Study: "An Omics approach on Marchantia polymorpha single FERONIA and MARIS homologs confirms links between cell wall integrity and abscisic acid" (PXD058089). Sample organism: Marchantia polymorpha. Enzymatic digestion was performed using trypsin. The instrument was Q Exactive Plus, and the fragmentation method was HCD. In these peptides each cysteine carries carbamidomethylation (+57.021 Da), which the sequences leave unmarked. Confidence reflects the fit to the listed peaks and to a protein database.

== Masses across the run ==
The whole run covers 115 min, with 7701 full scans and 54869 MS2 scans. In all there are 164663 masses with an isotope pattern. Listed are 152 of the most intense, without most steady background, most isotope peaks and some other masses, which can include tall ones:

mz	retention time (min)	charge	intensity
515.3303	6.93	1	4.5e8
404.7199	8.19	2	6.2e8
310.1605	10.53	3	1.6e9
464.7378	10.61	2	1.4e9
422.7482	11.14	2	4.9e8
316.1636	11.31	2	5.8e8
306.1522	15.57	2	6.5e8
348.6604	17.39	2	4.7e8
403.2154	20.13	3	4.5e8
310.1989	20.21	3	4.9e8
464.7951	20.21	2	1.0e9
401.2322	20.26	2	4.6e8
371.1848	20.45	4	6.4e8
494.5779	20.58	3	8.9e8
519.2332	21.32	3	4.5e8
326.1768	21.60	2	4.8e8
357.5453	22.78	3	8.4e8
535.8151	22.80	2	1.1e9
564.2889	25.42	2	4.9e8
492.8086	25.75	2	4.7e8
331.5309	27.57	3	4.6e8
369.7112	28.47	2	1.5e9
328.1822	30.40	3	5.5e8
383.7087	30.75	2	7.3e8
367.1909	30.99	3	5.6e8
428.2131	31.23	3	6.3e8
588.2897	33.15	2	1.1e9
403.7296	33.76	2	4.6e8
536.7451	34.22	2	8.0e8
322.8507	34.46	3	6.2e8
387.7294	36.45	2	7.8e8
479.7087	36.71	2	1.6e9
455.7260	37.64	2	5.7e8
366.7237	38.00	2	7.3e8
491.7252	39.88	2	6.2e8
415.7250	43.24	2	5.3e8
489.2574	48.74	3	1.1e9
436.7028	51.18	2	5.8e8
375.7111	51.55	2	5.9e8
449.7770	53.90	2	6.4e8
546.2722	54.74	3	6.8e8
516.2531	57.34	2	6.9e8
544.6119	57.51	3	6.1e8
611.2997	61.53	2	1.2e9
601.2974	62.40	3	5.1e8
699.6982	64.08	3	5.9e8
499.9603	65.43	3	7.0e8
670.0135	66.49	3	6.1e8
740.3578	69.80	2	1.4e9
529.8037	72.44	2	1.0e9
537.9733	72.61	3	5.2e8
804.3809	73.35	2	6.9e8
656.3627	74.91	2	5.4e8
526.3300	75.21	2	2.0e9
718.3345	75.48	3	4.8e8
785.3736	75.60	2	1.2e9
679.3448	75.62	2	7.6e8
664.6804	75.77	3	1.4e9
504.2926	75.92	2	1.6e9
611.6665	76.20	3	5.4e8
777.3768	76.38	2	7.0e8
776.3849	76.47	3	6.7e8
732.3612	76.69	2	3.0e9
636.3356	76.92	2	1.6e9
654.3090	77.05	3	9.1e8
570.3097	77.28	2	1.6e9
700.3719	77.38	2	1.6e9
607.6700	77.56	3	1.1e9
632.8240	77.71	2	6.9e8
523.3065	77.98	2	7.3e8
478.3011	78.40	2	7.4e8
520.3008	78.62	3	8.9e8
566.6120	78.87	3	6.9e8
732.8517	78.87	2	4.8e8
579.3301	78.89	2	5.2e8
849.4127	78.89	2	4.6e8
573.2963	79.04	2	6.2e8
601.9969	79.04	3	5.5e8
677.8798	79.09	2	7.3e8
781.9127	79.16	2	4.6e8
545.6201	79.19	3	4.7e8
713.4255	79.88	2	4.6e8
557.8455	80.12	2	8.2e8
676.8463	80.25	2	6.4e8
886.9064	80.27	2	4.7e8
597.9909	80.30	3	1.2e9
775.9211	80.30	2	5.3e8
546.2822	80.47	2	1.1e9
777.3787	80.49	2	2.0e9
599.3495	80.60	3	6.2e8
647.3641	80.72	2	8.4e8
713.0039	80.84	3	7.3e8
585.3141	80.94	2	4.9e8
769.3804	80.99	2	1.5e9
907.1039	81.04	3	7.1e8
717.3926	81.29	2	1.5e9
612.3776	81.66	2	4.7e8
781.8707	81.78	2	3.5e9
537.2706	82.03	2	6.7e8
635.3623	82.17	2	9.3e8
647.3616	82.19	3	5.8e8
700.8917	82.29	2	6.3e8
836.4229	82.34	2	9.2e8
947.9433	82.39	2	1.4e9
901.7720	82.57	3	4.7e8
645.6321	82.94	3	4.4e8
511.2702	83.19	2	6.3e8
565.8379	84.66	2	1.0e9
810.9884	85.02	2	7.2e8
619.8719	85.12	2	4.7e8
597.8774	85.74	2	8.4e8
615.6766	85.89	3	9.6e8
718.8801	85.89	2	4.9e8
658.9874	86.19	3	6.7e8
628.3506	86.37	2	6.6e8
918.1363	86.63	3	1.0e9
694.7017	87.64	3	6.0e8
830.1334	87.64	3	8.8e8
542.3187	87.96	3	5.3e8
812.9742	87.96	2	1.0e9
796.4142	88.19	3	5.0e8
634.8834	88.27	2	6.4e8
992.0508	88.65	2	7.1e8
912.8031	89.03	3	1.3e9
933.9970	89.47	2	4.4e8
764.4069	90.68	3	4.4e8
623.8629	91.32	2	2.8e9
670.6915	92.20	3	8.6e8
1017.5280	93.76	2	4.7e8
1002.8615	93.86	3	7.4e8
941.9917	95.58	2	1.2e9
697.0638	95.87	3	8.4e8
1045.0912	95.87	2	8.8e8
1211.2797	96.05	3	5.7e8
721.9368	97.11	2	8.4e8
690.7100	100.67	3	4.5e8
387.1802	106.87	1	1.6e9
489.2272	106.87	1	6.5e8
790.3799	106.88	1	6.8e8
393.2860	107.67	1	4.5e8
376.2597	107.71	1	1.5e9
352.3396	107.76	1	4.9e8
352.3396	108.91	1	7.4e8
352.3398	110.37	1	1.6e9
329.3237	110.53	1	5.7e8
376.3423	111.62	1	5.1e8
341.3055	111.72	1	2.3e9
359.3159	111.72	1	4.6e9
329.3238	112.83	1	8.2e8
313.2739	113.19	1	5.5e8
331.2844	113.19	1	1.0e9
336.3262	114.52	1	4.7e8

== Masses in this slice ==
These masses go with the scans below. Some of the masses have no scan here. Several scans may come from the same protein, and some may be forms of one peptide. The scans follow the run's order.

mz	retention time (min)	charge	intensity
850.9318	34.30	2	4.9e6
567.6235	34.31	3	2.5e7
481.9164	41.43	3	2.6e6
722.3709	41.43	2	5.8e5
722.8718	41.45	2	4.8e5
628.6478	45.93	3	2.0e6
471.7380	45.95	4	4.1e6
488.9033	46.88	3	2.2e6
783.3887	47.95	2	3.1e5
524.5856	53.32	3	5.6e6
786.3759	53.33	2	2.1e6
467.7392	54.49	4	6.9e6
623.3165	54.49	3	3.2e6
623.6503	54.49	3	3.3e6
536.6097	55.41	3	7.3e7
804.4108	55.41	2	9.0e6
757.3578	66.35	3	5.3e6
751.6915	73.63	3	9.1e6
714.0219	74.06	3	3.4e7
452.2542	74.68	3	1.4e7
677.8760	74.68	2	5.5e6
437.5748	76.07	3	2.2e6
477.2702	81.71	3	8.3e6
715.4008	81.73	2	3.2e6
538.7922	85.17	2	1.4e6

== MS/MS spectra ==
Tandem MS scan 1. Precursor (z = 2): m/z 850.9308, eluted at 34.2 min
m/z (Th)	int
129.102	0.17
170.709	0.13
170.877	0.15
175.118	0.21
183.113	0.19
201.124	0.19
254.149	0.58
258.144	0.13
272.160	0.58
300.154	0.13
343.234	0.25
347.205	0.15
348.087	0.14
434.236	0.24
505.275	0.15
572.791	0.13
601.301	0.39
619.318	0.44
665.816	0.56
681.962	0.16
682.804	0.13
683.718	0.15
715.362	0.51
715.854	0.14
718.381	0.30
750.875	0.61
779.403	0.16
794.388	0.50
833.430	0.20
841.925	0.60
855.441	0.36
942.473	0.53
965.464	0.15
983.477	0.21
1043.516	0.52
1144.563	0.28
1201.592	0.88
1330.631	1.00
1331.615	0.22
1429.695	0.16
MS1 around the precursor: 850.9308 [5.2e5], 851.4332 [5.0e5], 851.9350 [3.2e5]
Hits:
  ISAVEGTTSHVNASATR (confident)
Protein: acetyl-CoA carboxytransferase (AXG93_223s1210, A0A176W7B8)
Peak labels:
m/z 175.118: y1+
m/z 183.113: b2-H2O+
m/z 201.124: b2+
m/z 254.149: b3-H2O+
m/z 258.144: internal SAV
m/z 272.160: b3+
m/z 300.154: internal AVE
m/z 347.205: y3+
m/z 434.236: y4+
m/z 505.275: y5+
m/z 572.791: y11++
m/z 601.301: y12++
m/z 619.318: y6+
m/z 665.816: y13++
m/z 715.362: y14++
m/z 718.381: y7+
m/z 750.875: y15++
m/z 794.388: y16++
m/z 841.925: precursor-H2O++
m/z 855.441: y8+
m/z 942.473: y9+
m/z 965.464: b10-H2O+
m/z 983.477: b10+
m/z 1043.516: y10+
m/z 1144.563: y11+
m/z 1201.592: y12+
m/z 1330.631: y13+
m/z 1429.695: y14+

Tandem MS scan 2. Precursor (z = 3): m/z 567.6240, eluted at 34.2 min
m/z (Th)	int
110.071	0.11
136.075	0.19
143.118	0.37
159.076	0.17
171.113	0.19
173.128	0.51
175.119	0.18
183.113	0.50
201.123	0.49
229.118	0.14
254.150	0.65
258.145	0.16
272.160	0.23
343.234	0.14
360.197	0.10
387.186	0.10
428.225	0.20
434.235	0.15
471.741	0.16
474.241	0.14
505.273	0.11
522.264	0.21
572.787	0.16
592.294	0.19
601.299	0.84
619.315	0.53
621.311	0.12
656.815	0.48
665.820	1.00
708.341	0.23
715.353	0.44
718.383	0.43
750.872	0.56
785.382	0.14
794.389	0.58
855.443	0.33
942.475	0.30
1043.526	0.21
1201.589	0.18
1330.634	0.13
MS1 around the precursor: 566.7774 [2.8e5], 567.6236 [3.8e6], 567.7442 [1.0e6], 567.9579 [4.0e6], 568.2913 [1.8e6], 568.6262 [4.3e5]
The same neutral mass as scan 1, at another charge and at about the same time. Shared peaks include that scan's y11++, y12+, y12++, y13+, y13++, y14++, y15++ and y16++.
Hits:
  ISAVEGTTSHVNASATR (confident)
Protein: acetyl-CoA carboxytransferase (AXG93_223s1210, A0A176W7B8)
Peak labels:
m/z 110.071: immonium H
m/z 143.118: internal AV-CO
m/z 159.076: internal SA
m/z 171.113: internal AV
m/z 173.128: a2+
m/z 175.119: y1+
m/z 183.113: b2-H2O+
m/z 201.123: b2+
m/z 229.118: internal VE
m/z 254.150: b3-H2O+
m/z 258.145: internal SAV
m/z 272.160: b3+
m/z 387.186: internal SAVE
m/z 428.225: y8++
m/z 434.235: y4+
m/z 471.741: y9++
m/z 505.273: y5+
m/z 522.264: y10++
m/z 572.787: y11++
m/z 592.294: y12-H2O++
m/z 601.299: y12++
m/z 619.315: y6+
m/z 656.815: y13-H2O++
m/z 665.820: y13++
m/z 715.353: y14++
m/z 718.383: y7+
m/z 750.872: y15++
m/z 785.382: y16-H2O++
m/z 794.389: y16++
m/z 855.443: y8+
m/z 942.475: y9+
m/z 1043.526: y10+
m/z 1201.589: y12+
m/z 1330.634: y13+

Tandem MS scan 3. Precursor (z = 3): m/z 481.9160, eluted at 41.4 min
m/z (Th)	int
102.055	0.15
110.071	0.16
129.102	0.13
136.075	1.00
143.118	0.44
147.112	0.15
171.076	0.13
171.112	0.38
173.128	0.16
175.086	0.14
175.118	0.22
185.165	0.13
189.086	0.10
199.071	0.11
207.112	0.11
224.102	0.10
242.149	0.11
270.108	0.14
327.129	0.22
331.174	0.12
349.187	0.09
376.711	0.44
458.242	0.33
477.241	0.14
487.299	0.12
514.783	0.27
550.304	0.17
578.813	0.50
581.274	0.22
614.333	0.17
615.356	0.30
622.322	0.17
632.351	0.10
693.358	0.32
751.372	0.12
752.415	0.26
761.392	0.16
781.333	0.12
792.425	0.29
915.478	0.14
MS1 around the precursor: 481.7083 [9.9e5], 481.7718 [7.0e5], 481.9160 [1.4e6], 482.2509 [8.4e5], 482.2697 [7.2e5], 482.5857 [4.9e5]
Hits:
  ESAGALYHQQLAR (confident)
Protein: Vacuolar protein-sorting-associated protein 36 (AXG93_1860s1380, A0A176VEF5)
Peak labels:
m/z 102.055: a1+
m/z 110.071: immonium H
m/z 136.075: immonium Y
m/z 175.118: y1+
m/z 189.086: a2+
m/z 199.071: b2-H2O+
m/z 242.149: internal QL
m/z 270.108: b3-H2O+
m/z 327.129: b4-H2O+
m/z 376.711: y6++
m/z 458.242: y7++
m/z 487.299: y4+
m/z 514.783: y8++
m/z 550.304: y9++
m/z 578.813: y10++
m/z 614.333: y11++
m/z 615.356: y5+
m/z 752.415: y6+
m/z 915.478: y7+

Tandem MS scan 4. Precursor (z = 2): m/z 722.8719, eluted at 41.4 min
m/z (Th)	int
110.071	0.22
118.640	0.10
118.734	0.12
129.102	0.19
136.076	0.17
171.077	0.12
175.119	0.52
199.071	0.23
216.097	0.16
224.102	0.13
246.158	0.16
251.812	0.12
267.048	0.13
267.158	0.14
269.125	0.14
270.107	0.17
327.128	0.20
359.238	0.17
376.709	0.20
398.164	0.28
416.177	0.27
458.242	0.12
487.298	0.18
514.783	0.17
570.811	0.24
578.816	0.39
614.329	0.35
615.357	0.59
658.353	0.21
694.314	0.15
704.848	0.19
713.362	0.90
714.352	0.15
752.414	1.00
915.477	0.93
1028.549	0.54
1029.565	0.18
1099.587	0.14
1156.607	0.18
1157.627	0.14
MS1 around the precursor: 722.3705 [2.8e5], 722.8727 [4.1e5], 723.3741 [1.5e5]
Hits:
  ESAGALYHQQLAR via the M+1 peak (confident)
Protein: Vacuolar protein-sorting-associated protein 36 (AXG93_1860s1380, A0A176VEF5)
Peak labels:
m/z 110.071: immonium H
m/z 136.076: immonium Y
m/z 175.119: y1+
m/z 199.071: b2-H2O+
m/z 216.097: internal SAG
m/z 246.158: y2+
m/z 270.107: b3-H2O+
m/z 327.128: b4-H2O+
m/z 359.238: y3+
m/z 376.709: y6++
m/z 398.164: b5-H2O+
m/z 416.177: b5+
m/z 458.242: y7++
m/z 487.298: y4+
m/z 514.783: y8++
m/z 578.816: y10++
m/z 614.329: y11++
m/z 615.357: y5+
m/z 713.362: precursor-H2O++
m/z 752.414: y6+
m/z 915.477: y7+
m/z 1028.549: y8+
m/z 1099.587: y9+
m/z 1156.607: y10+

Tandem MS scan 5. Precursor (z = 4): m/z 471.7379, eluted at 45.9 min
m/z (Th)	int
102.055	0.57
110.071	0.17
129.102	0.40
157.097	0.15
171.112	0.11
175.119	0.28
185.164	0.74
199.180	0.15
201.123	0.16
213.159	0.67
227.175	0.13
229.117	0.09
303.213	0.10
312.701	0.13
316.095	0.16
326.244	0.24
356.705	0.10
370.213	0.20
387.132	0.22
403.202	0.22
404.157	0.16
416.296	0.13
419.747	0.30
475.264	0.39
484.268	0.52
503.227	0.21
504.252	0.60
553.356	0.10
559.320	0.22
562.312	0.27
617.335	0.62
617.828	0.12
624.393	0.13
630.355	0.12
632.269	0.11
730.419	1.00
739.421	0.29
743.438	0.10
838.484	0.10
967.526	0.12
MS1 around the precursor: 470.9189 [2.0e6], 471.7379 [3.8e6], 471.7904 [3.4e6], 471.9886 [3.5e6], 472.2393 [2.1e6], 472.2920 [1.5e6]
Hits:
  QM(+15.99)GAVEEGVEVDAHIKR (confident)
Protein: acetyl-CoA carboxytransferase (AXG93_223s1210, A0A176W7B8)
Peak labels:
m/z 102.055: immonium E
m/z 110.071: immonium H
m/z 175.119: y1+
m/z 303.213: y2+
m/z 312.701: y5++
m/z 316.095: b3-NH3+
m/z 370.213: y6++
m/z 387.132: b4-NH3+
m/z 404.157: b4+
m/z 416.296: y3+
m/z 419.747: y7++
m/z 475.264: y8-H2O++
m/z 484.268: y8++
m/z 503.227: b5+
m/z 553.356: y4+
m/z 562.312: y10++
m/z 617.828: y11-H2O++
m/z 624.393: y5+
m/z 632.269: b6+
m/z 739.421: y6+
m/z 838.484: y7+
m/z 967.526: y8+

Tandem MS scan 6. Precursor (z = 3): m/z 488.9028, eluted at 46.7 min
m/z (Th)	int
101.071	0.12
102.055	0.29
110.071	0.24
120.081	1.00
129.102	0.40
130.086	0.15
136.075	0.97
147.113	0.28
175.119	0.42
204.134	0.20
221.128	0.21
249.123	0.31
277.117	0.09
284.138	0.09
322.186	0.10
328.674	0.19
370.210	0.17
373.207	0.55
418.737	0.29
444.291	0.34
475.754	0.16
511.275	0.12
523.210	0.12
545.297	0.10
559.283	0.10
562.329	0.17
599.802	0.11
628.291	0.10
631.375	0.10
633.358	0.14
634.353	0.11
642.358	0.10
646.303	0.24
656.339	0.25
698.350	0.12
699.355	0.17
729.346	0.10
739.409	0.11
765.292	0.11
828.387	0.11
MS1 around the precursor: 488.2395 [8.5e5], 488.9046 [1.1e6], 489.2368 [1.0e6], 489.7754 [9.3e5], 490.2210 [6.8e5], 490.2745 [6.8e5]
Hits:
  KSAETEYPWPEK (fairly confident)
Protein: acetyl-CoA carboxytransferase (AXG93_223s1210, A0A176W7B8)
Peak labels:
m/z 102.055: immonium E
m/z 129.102: y1-H2O+
m/z 130.086: y1-NH3+
m/z 136.075: immonium Y
m/z 147.113: y1+
m/z 328.674: y5++
m/z 373.207: y3+
m/z 559.283: y4+
m/z 628.291: b6-H2O+
m/z 646.303: b6+
m/z 656.339: y5+

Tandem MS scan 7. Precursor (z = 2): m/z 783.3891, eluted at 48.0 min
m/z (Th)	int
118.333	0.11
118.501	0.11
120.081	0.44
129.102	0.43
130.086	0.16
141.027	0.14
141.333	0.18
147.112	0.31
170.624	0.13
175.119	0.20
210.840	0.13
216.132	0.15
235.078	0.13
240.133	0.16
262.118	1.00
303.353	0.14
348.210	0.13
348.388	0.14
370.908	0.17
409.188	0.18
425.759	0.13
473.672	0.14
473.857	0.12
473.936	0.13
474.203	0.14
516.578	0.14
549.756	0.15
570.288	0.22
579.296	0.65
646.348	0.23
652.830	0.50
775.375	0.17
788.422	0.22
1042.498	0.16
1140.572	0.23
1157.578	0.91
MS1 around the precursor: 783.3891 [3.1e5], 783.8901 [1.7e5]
Hits:
  FNFPNGTAAAGDQKK (fairly confident)
Protein: Ammonium transporter (AXG93_857s1490, A0A176WD44)
Peak labels:
m/z 120.081: immonium F
m/z 129.102: y1-H2O+
m/z 130.086: y1-NH3+
m/z 147.112: y1+
m/z 262.118: b2+
m/z 409.188: b3+
m/z 570.288: y12-H2O++
m/z 579.296: y12++
m/z 646.348: y6+
m/z 652.830: y13++
m/z 788.422: y8+
m/z 1157.578: y12+

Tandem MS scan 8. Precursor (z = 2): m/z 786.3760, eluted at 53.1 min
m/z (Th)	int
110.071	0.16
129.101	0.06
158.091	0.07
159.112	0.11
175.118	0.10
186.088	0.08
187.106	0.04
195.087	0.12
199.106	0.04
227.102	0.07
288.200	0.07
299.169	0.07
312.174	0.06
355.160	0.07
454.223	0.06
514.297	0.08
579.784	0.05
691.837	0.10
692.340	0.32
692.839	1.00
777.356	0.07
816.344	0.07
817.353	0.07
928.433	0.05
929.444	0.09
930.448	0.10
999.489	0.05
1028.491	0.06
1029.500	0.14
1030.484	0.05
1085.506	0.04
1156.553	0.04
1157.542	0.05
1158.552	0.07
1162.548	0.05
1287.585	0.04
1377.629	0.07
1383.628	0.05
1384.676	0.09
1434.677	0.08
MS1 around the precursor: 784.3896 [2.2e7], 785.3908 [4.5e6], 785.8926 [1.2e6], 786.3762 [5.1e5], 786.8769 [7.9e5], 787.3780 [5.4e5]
Hits:
  HGGSAYNIEEPELR (fairly confident)
Protein: Ammonium transporter (AXG93_857s1490, A0A176WD44)
Peak labels:
m/z 110.071: immonium H
m/z 158.091: y1-NH3+
m/z 175.118: y1+
m/z 195.087: b2+
m/z 288.200: y2+
m/z 514.297: y4+
m/z 1434.677: y13+

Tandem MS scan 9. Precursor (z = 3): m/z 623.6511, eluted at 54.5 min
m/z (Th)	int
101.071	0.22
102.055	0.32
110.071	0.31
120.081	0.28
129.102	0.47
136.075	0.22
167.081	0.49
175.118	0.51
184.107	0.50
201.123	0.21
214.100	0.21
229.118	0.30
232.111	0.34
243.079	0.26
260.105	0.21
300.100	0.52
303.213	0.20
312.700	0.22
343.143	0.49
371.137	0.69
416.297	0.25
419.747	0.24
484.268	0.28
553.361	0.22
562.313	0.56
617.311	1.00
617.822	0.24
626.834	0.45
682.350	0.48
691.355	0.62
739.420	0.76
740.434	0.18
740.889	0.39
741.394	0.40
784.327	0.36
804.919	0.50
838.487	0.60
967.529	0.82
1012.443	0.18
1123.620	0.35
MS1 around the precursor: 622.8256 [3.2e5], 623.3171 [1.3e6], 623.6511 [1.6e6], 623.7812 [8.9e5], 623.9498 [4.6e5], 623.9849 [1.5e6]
Hits:
  QMGAVEEGVEVDAHIKR via the M+1 peak (confident)
Protein: acetyl-CoA carboxytransferase (AXG93_223s1210, A0A176W7B8)
Peak labels:
m/z 101.071: a1+
m/z 102.055: immonium E
m/z 110.071: immonium H
m/z 175.118: y1+
m/z 201.123: internal VE-CO
m/z 229.118: internal VE
m/z 232.111: a2+
m/z 243.079: b2-NH3+
m/z 260.105: b2+
m/z 300.100: b3-NH3+
m/z 303.213: y2+
m/z 312.700: y5++
m/z 371.137: b4-NH3+
m/z 416.297: y3+
m/z 419.747: y7++
m/z 484.268: y8++
m/z 553.361: y4+
m/z 562.313: y10++
m/z 617.311: precursor-H2O+++
m/z 626.834: y11++
m/z 682.350: y12-H2O++
m/z 691.355: y12++
m/z 739.420: y6+
m/z 740.889: y13++
m/z 741.394: y13++ 13C
m/z 784.327: b8-H2O+
m/z 804.919: y15++
m/z 838.487: y7+
m/z 967.529: y8+
m/z 1012.443: b10-H2O+
m/z 1123.620: y10+

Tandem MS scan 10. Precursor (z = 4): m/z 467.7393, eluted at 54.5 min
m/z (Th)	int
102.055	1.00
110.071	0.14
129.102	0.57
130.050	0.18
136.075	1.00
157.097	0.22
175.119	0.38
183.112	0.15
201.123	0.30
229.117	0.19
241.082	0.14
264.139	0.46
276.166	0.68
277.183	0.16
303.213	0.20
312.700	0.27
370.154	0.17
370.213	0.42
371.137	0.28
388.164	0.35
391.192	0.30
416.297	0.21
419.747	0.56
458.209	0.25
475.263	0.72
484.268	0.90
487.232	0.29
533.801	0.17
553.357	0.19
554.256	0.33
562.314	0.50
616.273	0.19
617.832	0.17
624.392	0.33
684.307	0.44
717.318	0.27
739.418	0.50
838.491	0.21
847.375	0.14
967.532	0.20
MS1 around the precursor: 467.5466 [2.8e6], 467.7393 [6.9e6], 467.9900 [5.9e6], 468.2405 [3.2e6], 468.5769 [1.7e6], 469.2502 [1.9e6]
Against scan 5, the neutral mass is about 15.99 Da lighter. Shared peaks include that scan's y5++, y6+, y6++, y7+, y7++, y8+, y8++ and y10++. Shifted by that mass: that scan's b4+ to 388.164, b5+ to 487.232, b6+ to 616.273.
Hits:
  QMGAVEEGVEVDAHIKR (confident)
Protein: acetyl-CoA carboxytransferase (AXG93_223s1210, A0A176W7B8)
Peak labels:
m/z 102.055: immonium E
m/z 110.071: immonium H
m/z 129.102: internal GV-CO
m/z 157.097: internal GV
m/z 175.119: y1+
m/z 201.123: internal VE-CO
m/z 229.117: internal VE
m/z 277.183: y4++
m/z 303.213: y2+
m/z 312.700: y5++
m/z 370.154: b4-H2O+
m/z 370.213: y6++
m/z 371.137: b4-NH3+
m/z 388.164: b4+
m/z 416.297: y3+
m/z 419.747: y7++
m/z 475.263: y8-H2O++
m/z 484.268: y8++
m/z 487.232: b5+
m/z 533.801: y9++
m/z 553.357: y4+
m/z 562.314: y10++
m/z 616.273: b6+
m/z 617.832: y11-H2O++
m/z 624.392: y5+
m/z 739.418: y6+
m/z 838.491: y7+
m/z 967.532: y8+

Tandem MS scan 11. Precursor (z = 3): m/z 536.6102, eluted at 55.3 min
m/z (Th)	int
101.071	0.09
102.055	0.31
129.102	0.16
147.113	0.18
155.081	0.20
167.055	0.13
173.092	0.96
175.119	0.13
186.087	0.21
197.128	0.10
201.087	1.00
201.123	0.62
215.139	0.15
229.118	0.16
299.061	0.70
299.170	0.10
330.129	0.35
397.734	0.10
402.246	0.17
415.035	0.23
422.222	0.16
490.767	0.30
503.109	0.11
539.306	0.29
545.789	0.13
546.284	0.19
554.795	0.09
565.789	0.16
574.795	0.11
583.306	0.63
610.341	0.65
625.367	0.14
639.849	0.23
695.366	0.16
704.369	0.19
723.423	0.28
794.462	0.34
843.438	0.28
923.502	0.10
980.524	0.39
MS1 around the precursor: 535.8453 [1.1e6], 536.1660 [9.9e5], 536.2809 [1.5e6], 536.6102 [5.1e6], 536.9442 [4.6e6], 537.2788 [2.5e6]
Hits:
  AEELGQGEAIAHNLR (confident)
Protein: acetyl-CoA carboxytransferase (AXG93_223s1210, A0A176W7B8)
Peak labels:
m/z 101.071: immonium Q
m/z 102.055: immonium E
m/z 173.092: a2+
m/z 175.119: y1+
m/z 186.087: internal GQ
m/z 201.087: b2+
m/z 299.170: internal LGQ
m/z 330.129: b3+
m/z 397.734: y7++
m/z 402.246: y3+
m/z 490.767: y9++
m/z 539.306: y4+
m/z 545.789: y10-H2O++
m/z 546.284: y10-NH3++
m/z 554.795: y10++
m/z 574.795: y11-NH3++
m/z 583.306: y11++
m/z 610.341: y5+
m/z 639.849: y12++
m/z 695.366: y13-H2O++
m/z 704.369: y13++
m/z 723.423: y6+
m/z 794.462: y7+
m/z 923.502: y8+
m/z 980.524: y9+

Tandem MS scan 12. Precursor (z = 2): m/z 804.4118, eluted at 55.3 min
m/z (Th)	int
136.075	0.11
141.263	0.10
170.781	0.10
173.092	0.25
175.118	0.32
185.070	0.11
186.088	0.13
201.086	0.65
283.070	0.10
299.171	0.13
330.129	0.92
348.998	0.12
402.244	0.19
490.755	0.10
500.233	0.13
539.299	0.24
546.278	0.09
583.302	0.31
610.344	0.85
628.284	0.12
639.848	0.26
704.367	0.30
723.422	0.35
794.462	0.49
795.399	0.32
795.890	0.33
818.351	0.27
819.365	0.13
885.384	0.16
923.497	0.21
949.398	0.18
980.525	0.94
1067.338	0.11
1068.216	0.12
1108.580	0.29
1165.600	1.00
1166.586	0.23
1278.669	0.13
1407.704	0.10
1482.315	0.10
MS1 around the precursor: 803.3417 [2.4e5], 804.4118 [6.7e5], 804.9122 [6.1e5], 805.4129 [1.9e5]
The same neutral mass as scan 11, in a different charge state and at about the same time. Recurring here: scan 11's y5+, y6+, y7+, y8+, y9+, y11++, y12++ and y13++.
Hits:
  AEELGQGEAIAHNLR (confident)
Protein: acetyl-CoA carboxytransferase (AXG93_223s1210, A0A176W7B8)
Peak labels:
m/z 173.092: a2+
m/z 175.118: y1+
m/z 186.088: internal GQ
m/z 201.086: b2+
m/z 299.171: internal LGQ
m/z 330.129: b3+
m/z 402.244: y3+
m/z 500.233: b5+
m/z 539.299: y4+
m/z 546.278: y10-NH3++
m/z 583.302: y11++
m/z 610.344: y5+
m/z 628.284: b6+
m/z 639.848: y12++
m/z 704.367: y13++
m/z 723.422: y6+
m/z 794.462: y7+
m/z 795.399: precursor-H2O++
m/z 795.890: precursor-NH3++
m/z 885.384: b9+
m/z 923.497: y8+
m/z 980.525: y9+
m/z 1108.580: y10+
m/z 1165.600: y11+
m/z 1278.669: y12+

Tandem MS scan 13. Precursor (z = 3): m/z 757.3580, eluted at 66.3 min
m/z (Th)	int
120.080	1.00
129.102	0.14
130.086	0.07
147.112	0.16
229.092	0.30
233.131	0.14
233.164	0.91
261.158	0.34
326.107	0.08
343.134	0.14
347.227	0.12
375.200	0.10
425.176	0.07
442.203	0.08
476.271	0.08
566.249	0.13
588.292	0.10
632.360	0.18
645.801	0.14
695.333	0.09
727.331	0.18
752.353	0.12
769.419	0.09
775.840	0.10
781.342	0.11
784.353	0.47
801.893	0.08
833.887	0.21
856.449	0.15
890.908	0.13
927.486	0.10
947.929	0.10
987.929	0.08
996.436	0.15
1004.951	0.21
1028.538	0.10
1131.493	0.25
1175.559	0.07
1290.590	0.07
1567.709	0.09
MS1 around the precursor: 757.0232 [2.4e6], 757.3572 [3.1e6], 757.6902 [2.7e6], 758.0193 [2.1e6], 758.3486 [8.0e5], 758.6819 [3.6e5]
Hits:
  FLNNNVNYDM(+15.99)TASHGVESLK via the M+1 peak (confident)
Protein: Cytochrome P450 (AXG93_1390s1190, A0A176WAN7)
Peak labels:
m/z 120.080: immonium F
m/z 129.102: y1-H2O+
m/z 130.086: y1-NH3+
m/z 147.112: y1+
m/z 229.092: internal NN
m/z 233.164: a2+
m/z 261.158: b2+
m/z 343.134: internal NNN
m/z 347.227: y3+
m/z 375.200: b3+
m/z 442.203: internal NNNV
m/z 476.271: y4+
m/z 588.292: y11++
m/z 632.360: y6+
m/z 645.801: y12++
m/z 695.333: y13-CH4SO++
m/z 727.331: y13++
m/z 752.353: y14-CH4SO++
m/z 769.419: y7+
m/z 775.840: y14-NH3++
m/z 784.353: y14++
m/z 801.893: y15-CH4SO++
m/z 833.887: y15++
m/z 856.449: y8+
m/z 890.908: y16++
m/z 927.486: y9+
m/z 947.929: y17++
m/z 996.436: b18-H2O++
m/z 1004.951: y18++
m/z 1028.538: y10+
m/z 1175.559: y11+
m/z 1290.590: y12+
m/z 1567.709: y14+

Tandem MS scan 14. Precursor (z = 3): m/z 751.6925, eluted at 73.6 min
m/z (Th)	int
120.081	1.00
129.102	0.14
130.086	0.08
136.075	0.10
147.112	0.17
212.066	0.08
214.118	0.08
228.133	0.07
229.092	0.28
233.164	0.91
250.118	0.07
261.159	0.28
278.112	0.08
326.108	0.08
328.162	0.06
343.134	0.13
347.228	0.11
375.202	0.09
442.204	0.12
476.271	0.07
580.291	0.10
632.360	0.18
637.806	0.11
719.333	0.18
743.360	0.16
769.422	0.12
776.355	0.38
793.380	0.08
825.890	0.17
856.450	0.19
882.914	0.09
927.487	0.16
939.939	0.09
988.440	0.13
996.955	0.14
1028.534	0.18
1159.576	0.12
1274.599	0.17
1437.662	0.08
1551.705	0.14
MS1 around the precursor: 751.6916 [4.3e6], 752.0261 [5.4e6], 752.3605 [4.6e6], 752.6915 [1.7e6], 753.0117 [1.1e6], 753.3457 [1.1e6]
Hits:
  FLNNNVNYDMTASHGVESLK (confident)
Protein: Cytochrome P450 (AXG93_1390s1190, A0A176WAN7)
Peak labels:
m/z 120.081: immonium F
m/z 129.102: y1-H2O+
m/z 130.086: y1-NH3+
m/z 136.075: immonium Y
m/z 147.112: y1+
m/z 214.118: internal NV
m/z 228.133: internal LN
m/z 229.092: internal NN
m/z 233.164: a2+
m/z 250.118: internal NY-CO
m/z 261.159: b2+
m/z 278.112: internal NY
m/z 328.162: internal NNV
m/z 343.134: internal NNN
m/z 347.228: y3+
m/z 375.202: b3+
m/z 442.204: internal NNNV
m/z 476.271: y4+
m/z 580.291: y11++
m/z 632.360: y6+
m/z 637.806: y12++
m/z 719.333: y13++
m/z 769.422: y7+
m/z 776.355: y14++
m/z 825.890: y15++
m/z 856.450: y8+
m/z 882.914: y16++
m/z 927.487: y9+
m/z 939.939: y17++
m/z 988.440: b18-H2O++
m/z 996.955: y18++
m/z 1028.534: y10+
m/z 1159.576: y11+
m/z 1274.599: y12+
m/z 1437.662: y13+
m/z 1551.705: y14+

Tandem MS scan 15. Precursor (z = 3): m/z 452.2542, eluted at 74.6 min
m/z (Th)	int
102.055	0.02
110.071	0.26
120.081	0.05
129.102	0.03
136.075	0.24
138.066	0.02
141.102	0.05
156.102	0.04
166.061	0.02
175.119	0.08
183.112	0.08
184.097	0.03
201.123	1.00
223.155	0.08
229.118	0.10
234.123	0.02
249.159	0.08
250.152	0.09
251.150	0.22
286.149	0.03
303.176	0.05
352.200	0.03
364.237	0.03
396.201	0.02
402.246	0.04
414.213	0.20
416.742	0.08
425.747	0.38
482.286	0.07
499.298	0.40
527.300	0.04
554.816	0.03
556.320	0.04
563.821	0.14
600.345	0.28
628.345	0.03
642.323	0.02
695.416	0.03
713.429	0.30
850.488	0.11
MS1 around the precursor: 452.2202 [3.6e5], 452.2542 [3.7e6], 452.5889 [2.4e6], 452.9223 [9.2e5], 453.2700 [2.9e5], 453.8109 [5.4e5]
Hits:
  DLYLHLTPVQR (confident)
Protein: acetyl-CoA carboxytransferase (AXG93_223s1210, A0A176W7B8)
Peak labels:
m/z 110.071: immonium H
m/z 136.075: immonium Y
m/z 175.119: y1+
m/z 201.123: a2+
m/z 223.155: internal LH-CO
m/z 229.118: b2+
m/z 250.152: y4++
m/z 251.150: internal LH
m/z 286.149: y2-NH3+
m/z 303.176: y2+
m/z 352.200: internal HLT
m/z 364.237: internal LHL
m/z 402.246: y3+
m/z 414.213: internal YLH
m/z 416.742: y7-H2O++
m/z 425.747: y7++
m/z 482.286: y8++
m/z 499.298: y4+
m/z 527.300: internal LYLH
m/z 554.816: y9-H2O++
m/z 563.821: y9++
m/z 600.345: y5+
m/z 642.323: b5+
m/z 695.416: y6-H2O+
m/z 713.429: y6+
m/z 850.488: y7+

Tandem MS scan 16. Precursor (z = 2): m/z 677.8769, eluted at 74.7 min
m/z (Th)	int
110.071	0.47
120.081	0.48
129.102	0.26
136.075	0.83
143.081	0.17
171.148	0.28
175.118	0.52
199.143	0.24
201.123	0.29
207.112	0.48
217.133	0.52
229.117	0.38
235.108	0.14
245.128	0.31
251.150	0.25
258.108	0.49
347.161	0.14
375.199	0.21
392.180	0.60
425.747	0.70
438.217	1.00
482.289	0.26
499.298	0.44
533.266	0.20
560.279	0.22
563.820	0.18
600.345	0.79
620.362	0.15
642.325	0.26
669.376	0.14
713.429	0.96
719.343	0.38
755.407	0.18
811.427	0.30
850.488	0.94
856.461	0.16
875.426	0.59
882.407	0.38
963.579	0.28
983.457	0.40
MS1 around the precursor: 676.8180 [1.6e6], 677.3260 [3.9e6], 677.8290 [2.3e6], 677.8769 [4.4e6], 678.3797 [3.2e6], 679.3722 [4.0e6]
The same neutral mass as scan 15, at another charge and at about the same time. The peaks in common include scan 15's y1+, y4+, y5+, y6+, y7+, y7++, y8++ and y9++.
Hits:
  DLYLHLTPVQR (confident)
Protein: acetyl-CoA carboxytransferase (AXG93_223s1210, A0A176W7B8)
Peak labels:
m/z 110.071: immonium H
m/z 136.075: immonium Y
m/z 175.118: y1+
m/z 201.123: a2+
m/z 229.117: b2+
m/z 251.150: internal LH
m/z 392.180: b3+
m/z 425.747: y7++
m/z 482.289: y8++
m/z 499.298: y4+
m/z 563.820: y9++
m/z 600.345: y5+
m/z 620.362: y10++
m/z 642.325: b5+
m/z 713.429: y6+
m/z 755.407: b6+
m/z 850.488: y7+
m/z 856.461: b7+
m/z 963.579: y8+
Probable co-eluting peptide: AADLTYWESAAR (2+, m/z 677.33): b2+ 143.081, b3+ 258.108, y5+ 533.266, y6+ 719.343, y7+ 882.407, y8+ 983.457

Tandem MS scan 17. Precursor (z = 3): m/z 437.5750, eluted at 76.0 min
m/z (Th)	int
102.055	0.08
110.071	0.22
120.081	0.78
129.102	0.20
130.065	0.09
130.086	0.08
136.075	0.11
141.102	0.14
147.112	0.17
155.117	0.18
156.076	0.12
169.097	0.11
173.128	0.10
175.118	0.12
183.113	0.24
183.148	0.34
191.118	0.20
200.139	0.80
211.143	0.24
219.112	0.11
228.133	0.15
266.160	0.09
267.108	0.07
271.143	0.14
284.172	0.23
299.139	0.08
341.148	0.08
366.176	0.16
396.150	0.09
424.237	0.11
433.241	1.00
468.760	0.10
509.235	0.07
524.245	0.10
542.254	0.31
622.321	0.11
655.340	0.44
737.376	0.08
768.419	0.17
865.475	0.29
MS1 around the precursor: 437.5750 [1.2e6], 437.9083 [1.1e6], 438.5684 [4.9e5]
Hits:
  NLFAPLIEEHK (confident)
Protein: Cytochrome P450 (AXG93_1390s1190, A0A176WAN7)
Peak labels:
m/z 102.055: immonium E
m/z 110.071: immonium H
m/z 120.081: immonium F
m/z 129.102: y1-H2O+
m/z 130.086: y1-NH3+
m/z 141.102: internal AP-CO
m/z 147.112: y1+
m/z 169.097: internal AP
m/z 183.148: internal PL-CO
m/z 191.118: internal FA-CO
m/z 200.139: a2+
m/z 211.143: internal PL
m/z 219.112: internal FA
m/z 228.133: b2+
m/z 266.160: y2-H2O+
m/z 267.108: internal EH
m/z 284.172: y2+
m/z 396.150: internal EEH
m/z 424.237: y7-H2O++
m/z 433.241: y7++
m/z 468.760: y8++
m/z 509.235: internal IEEH
m/z 524.245: y4-H2O+
m/z 542.254: y4+
m/z 655.340: y5+
m/z 768.419: y6+
m/z 865.475: y7+

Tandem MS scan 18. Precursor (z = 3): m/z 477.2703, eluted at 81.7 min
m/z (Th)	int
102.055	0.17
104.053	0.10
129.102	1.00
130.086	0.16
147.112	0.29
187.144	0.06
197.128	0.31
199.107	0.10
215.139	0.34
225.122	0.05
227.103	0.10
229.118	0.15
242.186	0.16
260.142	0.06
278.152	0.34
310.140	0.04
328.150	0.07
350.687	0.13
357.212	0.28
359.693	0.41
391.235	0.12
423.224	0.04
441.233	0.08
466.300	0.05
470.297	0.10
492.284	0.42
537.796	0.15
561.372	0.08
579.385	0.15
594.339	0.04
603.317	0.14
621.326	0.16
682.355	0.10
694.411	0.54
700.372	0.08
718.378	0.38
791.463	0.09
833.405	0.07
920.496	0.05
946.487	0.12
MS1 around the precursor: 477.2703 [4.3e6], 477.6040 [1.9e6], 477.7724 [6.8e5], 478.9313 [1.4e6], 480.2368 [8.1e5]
Hits:
  ELLKLDPETLMK (confident)
Protein: acetyl-CoA carboxytransferase (AXG93_223s1210, A0A176W7B8)
Peak labels:
m/z 102.055: a1+
m/z 104.053: immonium M
m/z 129.102: y1-H2O+
m/z 130.086: y1-NH3+
m/z 147.112: y1+
m/z 199.107: internal PE-CO
m/z 215.139: a2+
m/z 225.122: b2-H2O+
m/z 227.103: internal PE
m/z 229.118: internal LD
m/z 242.186: internal LK
m/z 260.142: y2-H2O+
m/z 278.152: y2+
m/z 310.140: internal PET-H2O
m/z 328.150: internal PET
m/z 350.687: y6-H2O++
m/z 357.212: internal KLD
m/z 359.693: y6++
m/z 391.235: y3+
m/z 441.233: internal PETL
m/z 466.300: b4-H2O+
m/z 470.297: internal LKLD
m/z 492.284: y4+
m/z 537.796: y9++
m/z 579.385: b5-H2O+
m/z 594.339: y10++
m/z 603.317: y5-H2O+
m/z 621.326: y5+
m/z 694.411: b6-H2O+
m/z 700.372: y6-H2O+
m/z 718.378: y6+
m/z 791.463: b7-H2O+
m/z 833.405: y7+
m/z 946.487: y8+

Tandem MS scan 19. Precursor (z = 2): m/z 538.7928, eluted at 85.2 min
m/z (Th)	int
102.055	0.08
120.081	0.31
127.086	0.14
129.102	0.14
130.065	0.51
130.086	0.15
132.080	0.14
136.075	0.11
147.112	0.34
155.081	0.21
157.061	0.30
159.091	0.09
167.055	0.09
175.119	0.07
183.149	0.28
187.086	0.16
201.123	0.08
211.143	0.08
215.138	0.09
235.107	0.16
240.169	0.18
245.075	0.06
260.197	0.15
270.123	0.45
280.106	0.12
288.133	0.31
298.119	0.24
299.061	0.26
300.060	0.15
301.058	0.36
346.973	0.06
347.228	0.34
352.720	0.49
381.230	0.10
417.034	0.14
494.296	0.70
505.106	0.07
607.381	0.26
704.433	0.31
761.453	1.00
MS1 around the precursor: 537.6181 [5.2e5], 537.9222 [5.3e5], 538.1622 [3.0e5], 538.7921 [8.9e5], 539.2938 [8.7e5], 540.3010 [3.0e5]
Hits:
  EWGPIFSLK (confident)
Protein: Cytochrome P450 (AXG93_1390s1190, A0A176WAN7)
Peak labels:
m/z 102.055: a1+
m/z 120.081: immonium F
m/z 127.086: internal GP-CO
m/z 129.102: y1-H2O+
m/z 130.086: y1-NH3+
m/z 147.112: y1+
m/z 155.081: internal GP
m/z 159.091: immonium W
m/z 183.149: internal PI-CO
m/z 201.123: internal SL
m/z 211.143: internal PI
m/z 235.107: internal FS
m/z 260.197: y2+
m/z 288.133: a2+
m/z 298.119: b2-H2O+
m/z 347.228: y3+
m/z 352.720: y6++
m/z 381.230: y7++
m/z 494.296: y4+
m/z 607.381: y5+
m/z 704.433: y6+
m/z 761.453: y7+

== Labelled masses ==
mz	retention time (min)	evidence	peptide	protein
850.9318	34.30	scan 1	ISAVEGTTSHVNASATR	acetyl-CoA carboxytransferase (A0A176W7B8)
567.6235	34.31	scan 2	ISAVEGTTSHVNASATR	acetyl-CoA carboxytransferase (A0A176W7B8)
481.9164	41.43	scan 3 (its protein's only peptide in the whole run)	ESAGALYHQQLAR	Vacuolar protein-sorting-associated protein 36 (A0A176VEF5) (rests on one peptide)
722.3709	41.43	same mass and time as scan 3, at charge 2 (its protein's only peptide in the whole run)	ESAGALYHQQLAR	Vacuolar protein-sorting-associated protein 36 (A0A176VEF5) (rests on one peptide)
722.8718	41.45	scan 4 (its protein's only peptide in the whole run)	ESAGALYHQQLAR via the M+1 peak	Vacuolar protein-sorting-associated protein 36 (A0A176VEF5) (rests on one peptide)
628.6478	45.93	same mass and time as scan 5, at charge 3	QM(+15.99)GAVEEGVEVDAHIKR	acetyl-CoA carboxytransferase (A0A176W7B8)
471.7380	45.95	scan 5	QM(+15.99)GAVEEGVEVDAHIKR	acetyl-CoA carboxytransferase (A0A176W7B8)
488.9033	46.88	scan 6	KSAETEYPWPEK	acetyl-CoA carboxytransferase (A0A176W7B8)
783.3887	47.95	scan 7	FNFPNGTAAAGDQKK	Ammonium transporter (A0A176WD44)
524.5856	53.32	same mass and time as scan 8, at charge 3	HGGSAYNIEEPELR	Ammonium transporter (A0A176WD44)
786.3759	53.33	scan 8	HGGSAYNIEEPELR	Ammonium transporter (A0A176WD44)
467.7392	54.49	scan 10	QMGAVEEGVEVDAHIKR	acetyl-CoA carboxytransferase (A0A176W7B8)
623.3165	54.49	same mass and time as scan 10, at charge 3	QMGAVEEGVEVDAHIKR	acetyl-CoA carboxytransferase (A0A176W7B8)
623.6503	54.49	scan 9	QMGAVEEGVEVDAHIKR via the M+1 peak	acetyl-CoA carboxytransferase (A0A176W7B8)
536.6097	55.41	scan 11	AEELGQGEAIAHNLR	acetyl-CoA carboxytransferase (A0A176W7B8)
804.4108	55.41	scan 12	AEELGQGEAIAHNLR	acetyl-CoA carboxytransferase (A0A176W7B8)
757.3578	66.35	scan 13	FLNNNVNYDM(+15.99)TASHGVESLK via the M+1 peak	Cytochrome P450 (A0A176WAN7)
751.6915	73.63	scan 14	FLNNNVNYDMTASHGVESLK	Cytochrome P450 (A0A176WAN7)
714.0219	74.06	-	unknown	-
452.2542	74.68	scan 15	DLYLHLTPVQR	acetyl-CoA carboxytransferase (A0A176W7B8)
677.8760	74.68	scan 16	DLYLHLTPVQR	acetyl-CoA carboxytransferase (A0A176W7B8)
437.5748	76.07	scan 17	NLFAPLIEEHK	Cytochrome P450 (A0A176WAN7)
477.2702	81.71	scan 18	ELLKLDPETLMK	acetyl-CoA carboxytransferase (A0A176W7B8)
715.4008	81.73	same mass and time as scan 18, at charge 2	ELLKLDPETLMK	acetyl-CoA carboxytransferase (A0A176W7B8)
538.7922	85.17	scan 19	EWGPIFSLK	Cytochrome P450 (A0A176WAN7)

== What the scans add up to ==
- Scans 1, 2, 5, 6, 9, 10, 11, 12, 15, 16 and 18: 6 peptides of acetyl-CoA carboxytransferase (AXG93_223s1210, A0A176W7B8). These scans cover residues 178-189, 261-271, 380-394, 504-515, 523-539 and 568-584 of its 587 residues.
- Scans 7 and 8: 2 peptides of Ammonium transporter (AXG93_857s1490, A0A176WD44). These scans cover residues 498-526 of its 536 residues.
- Scans 13, 14, 17 and 19: 3 peptides of Cytochrome P450 (AXG93_1390s1190, A0A176WAN7). These scans cover residues 79-87, 258-268 and 422-441 of its 520 residues.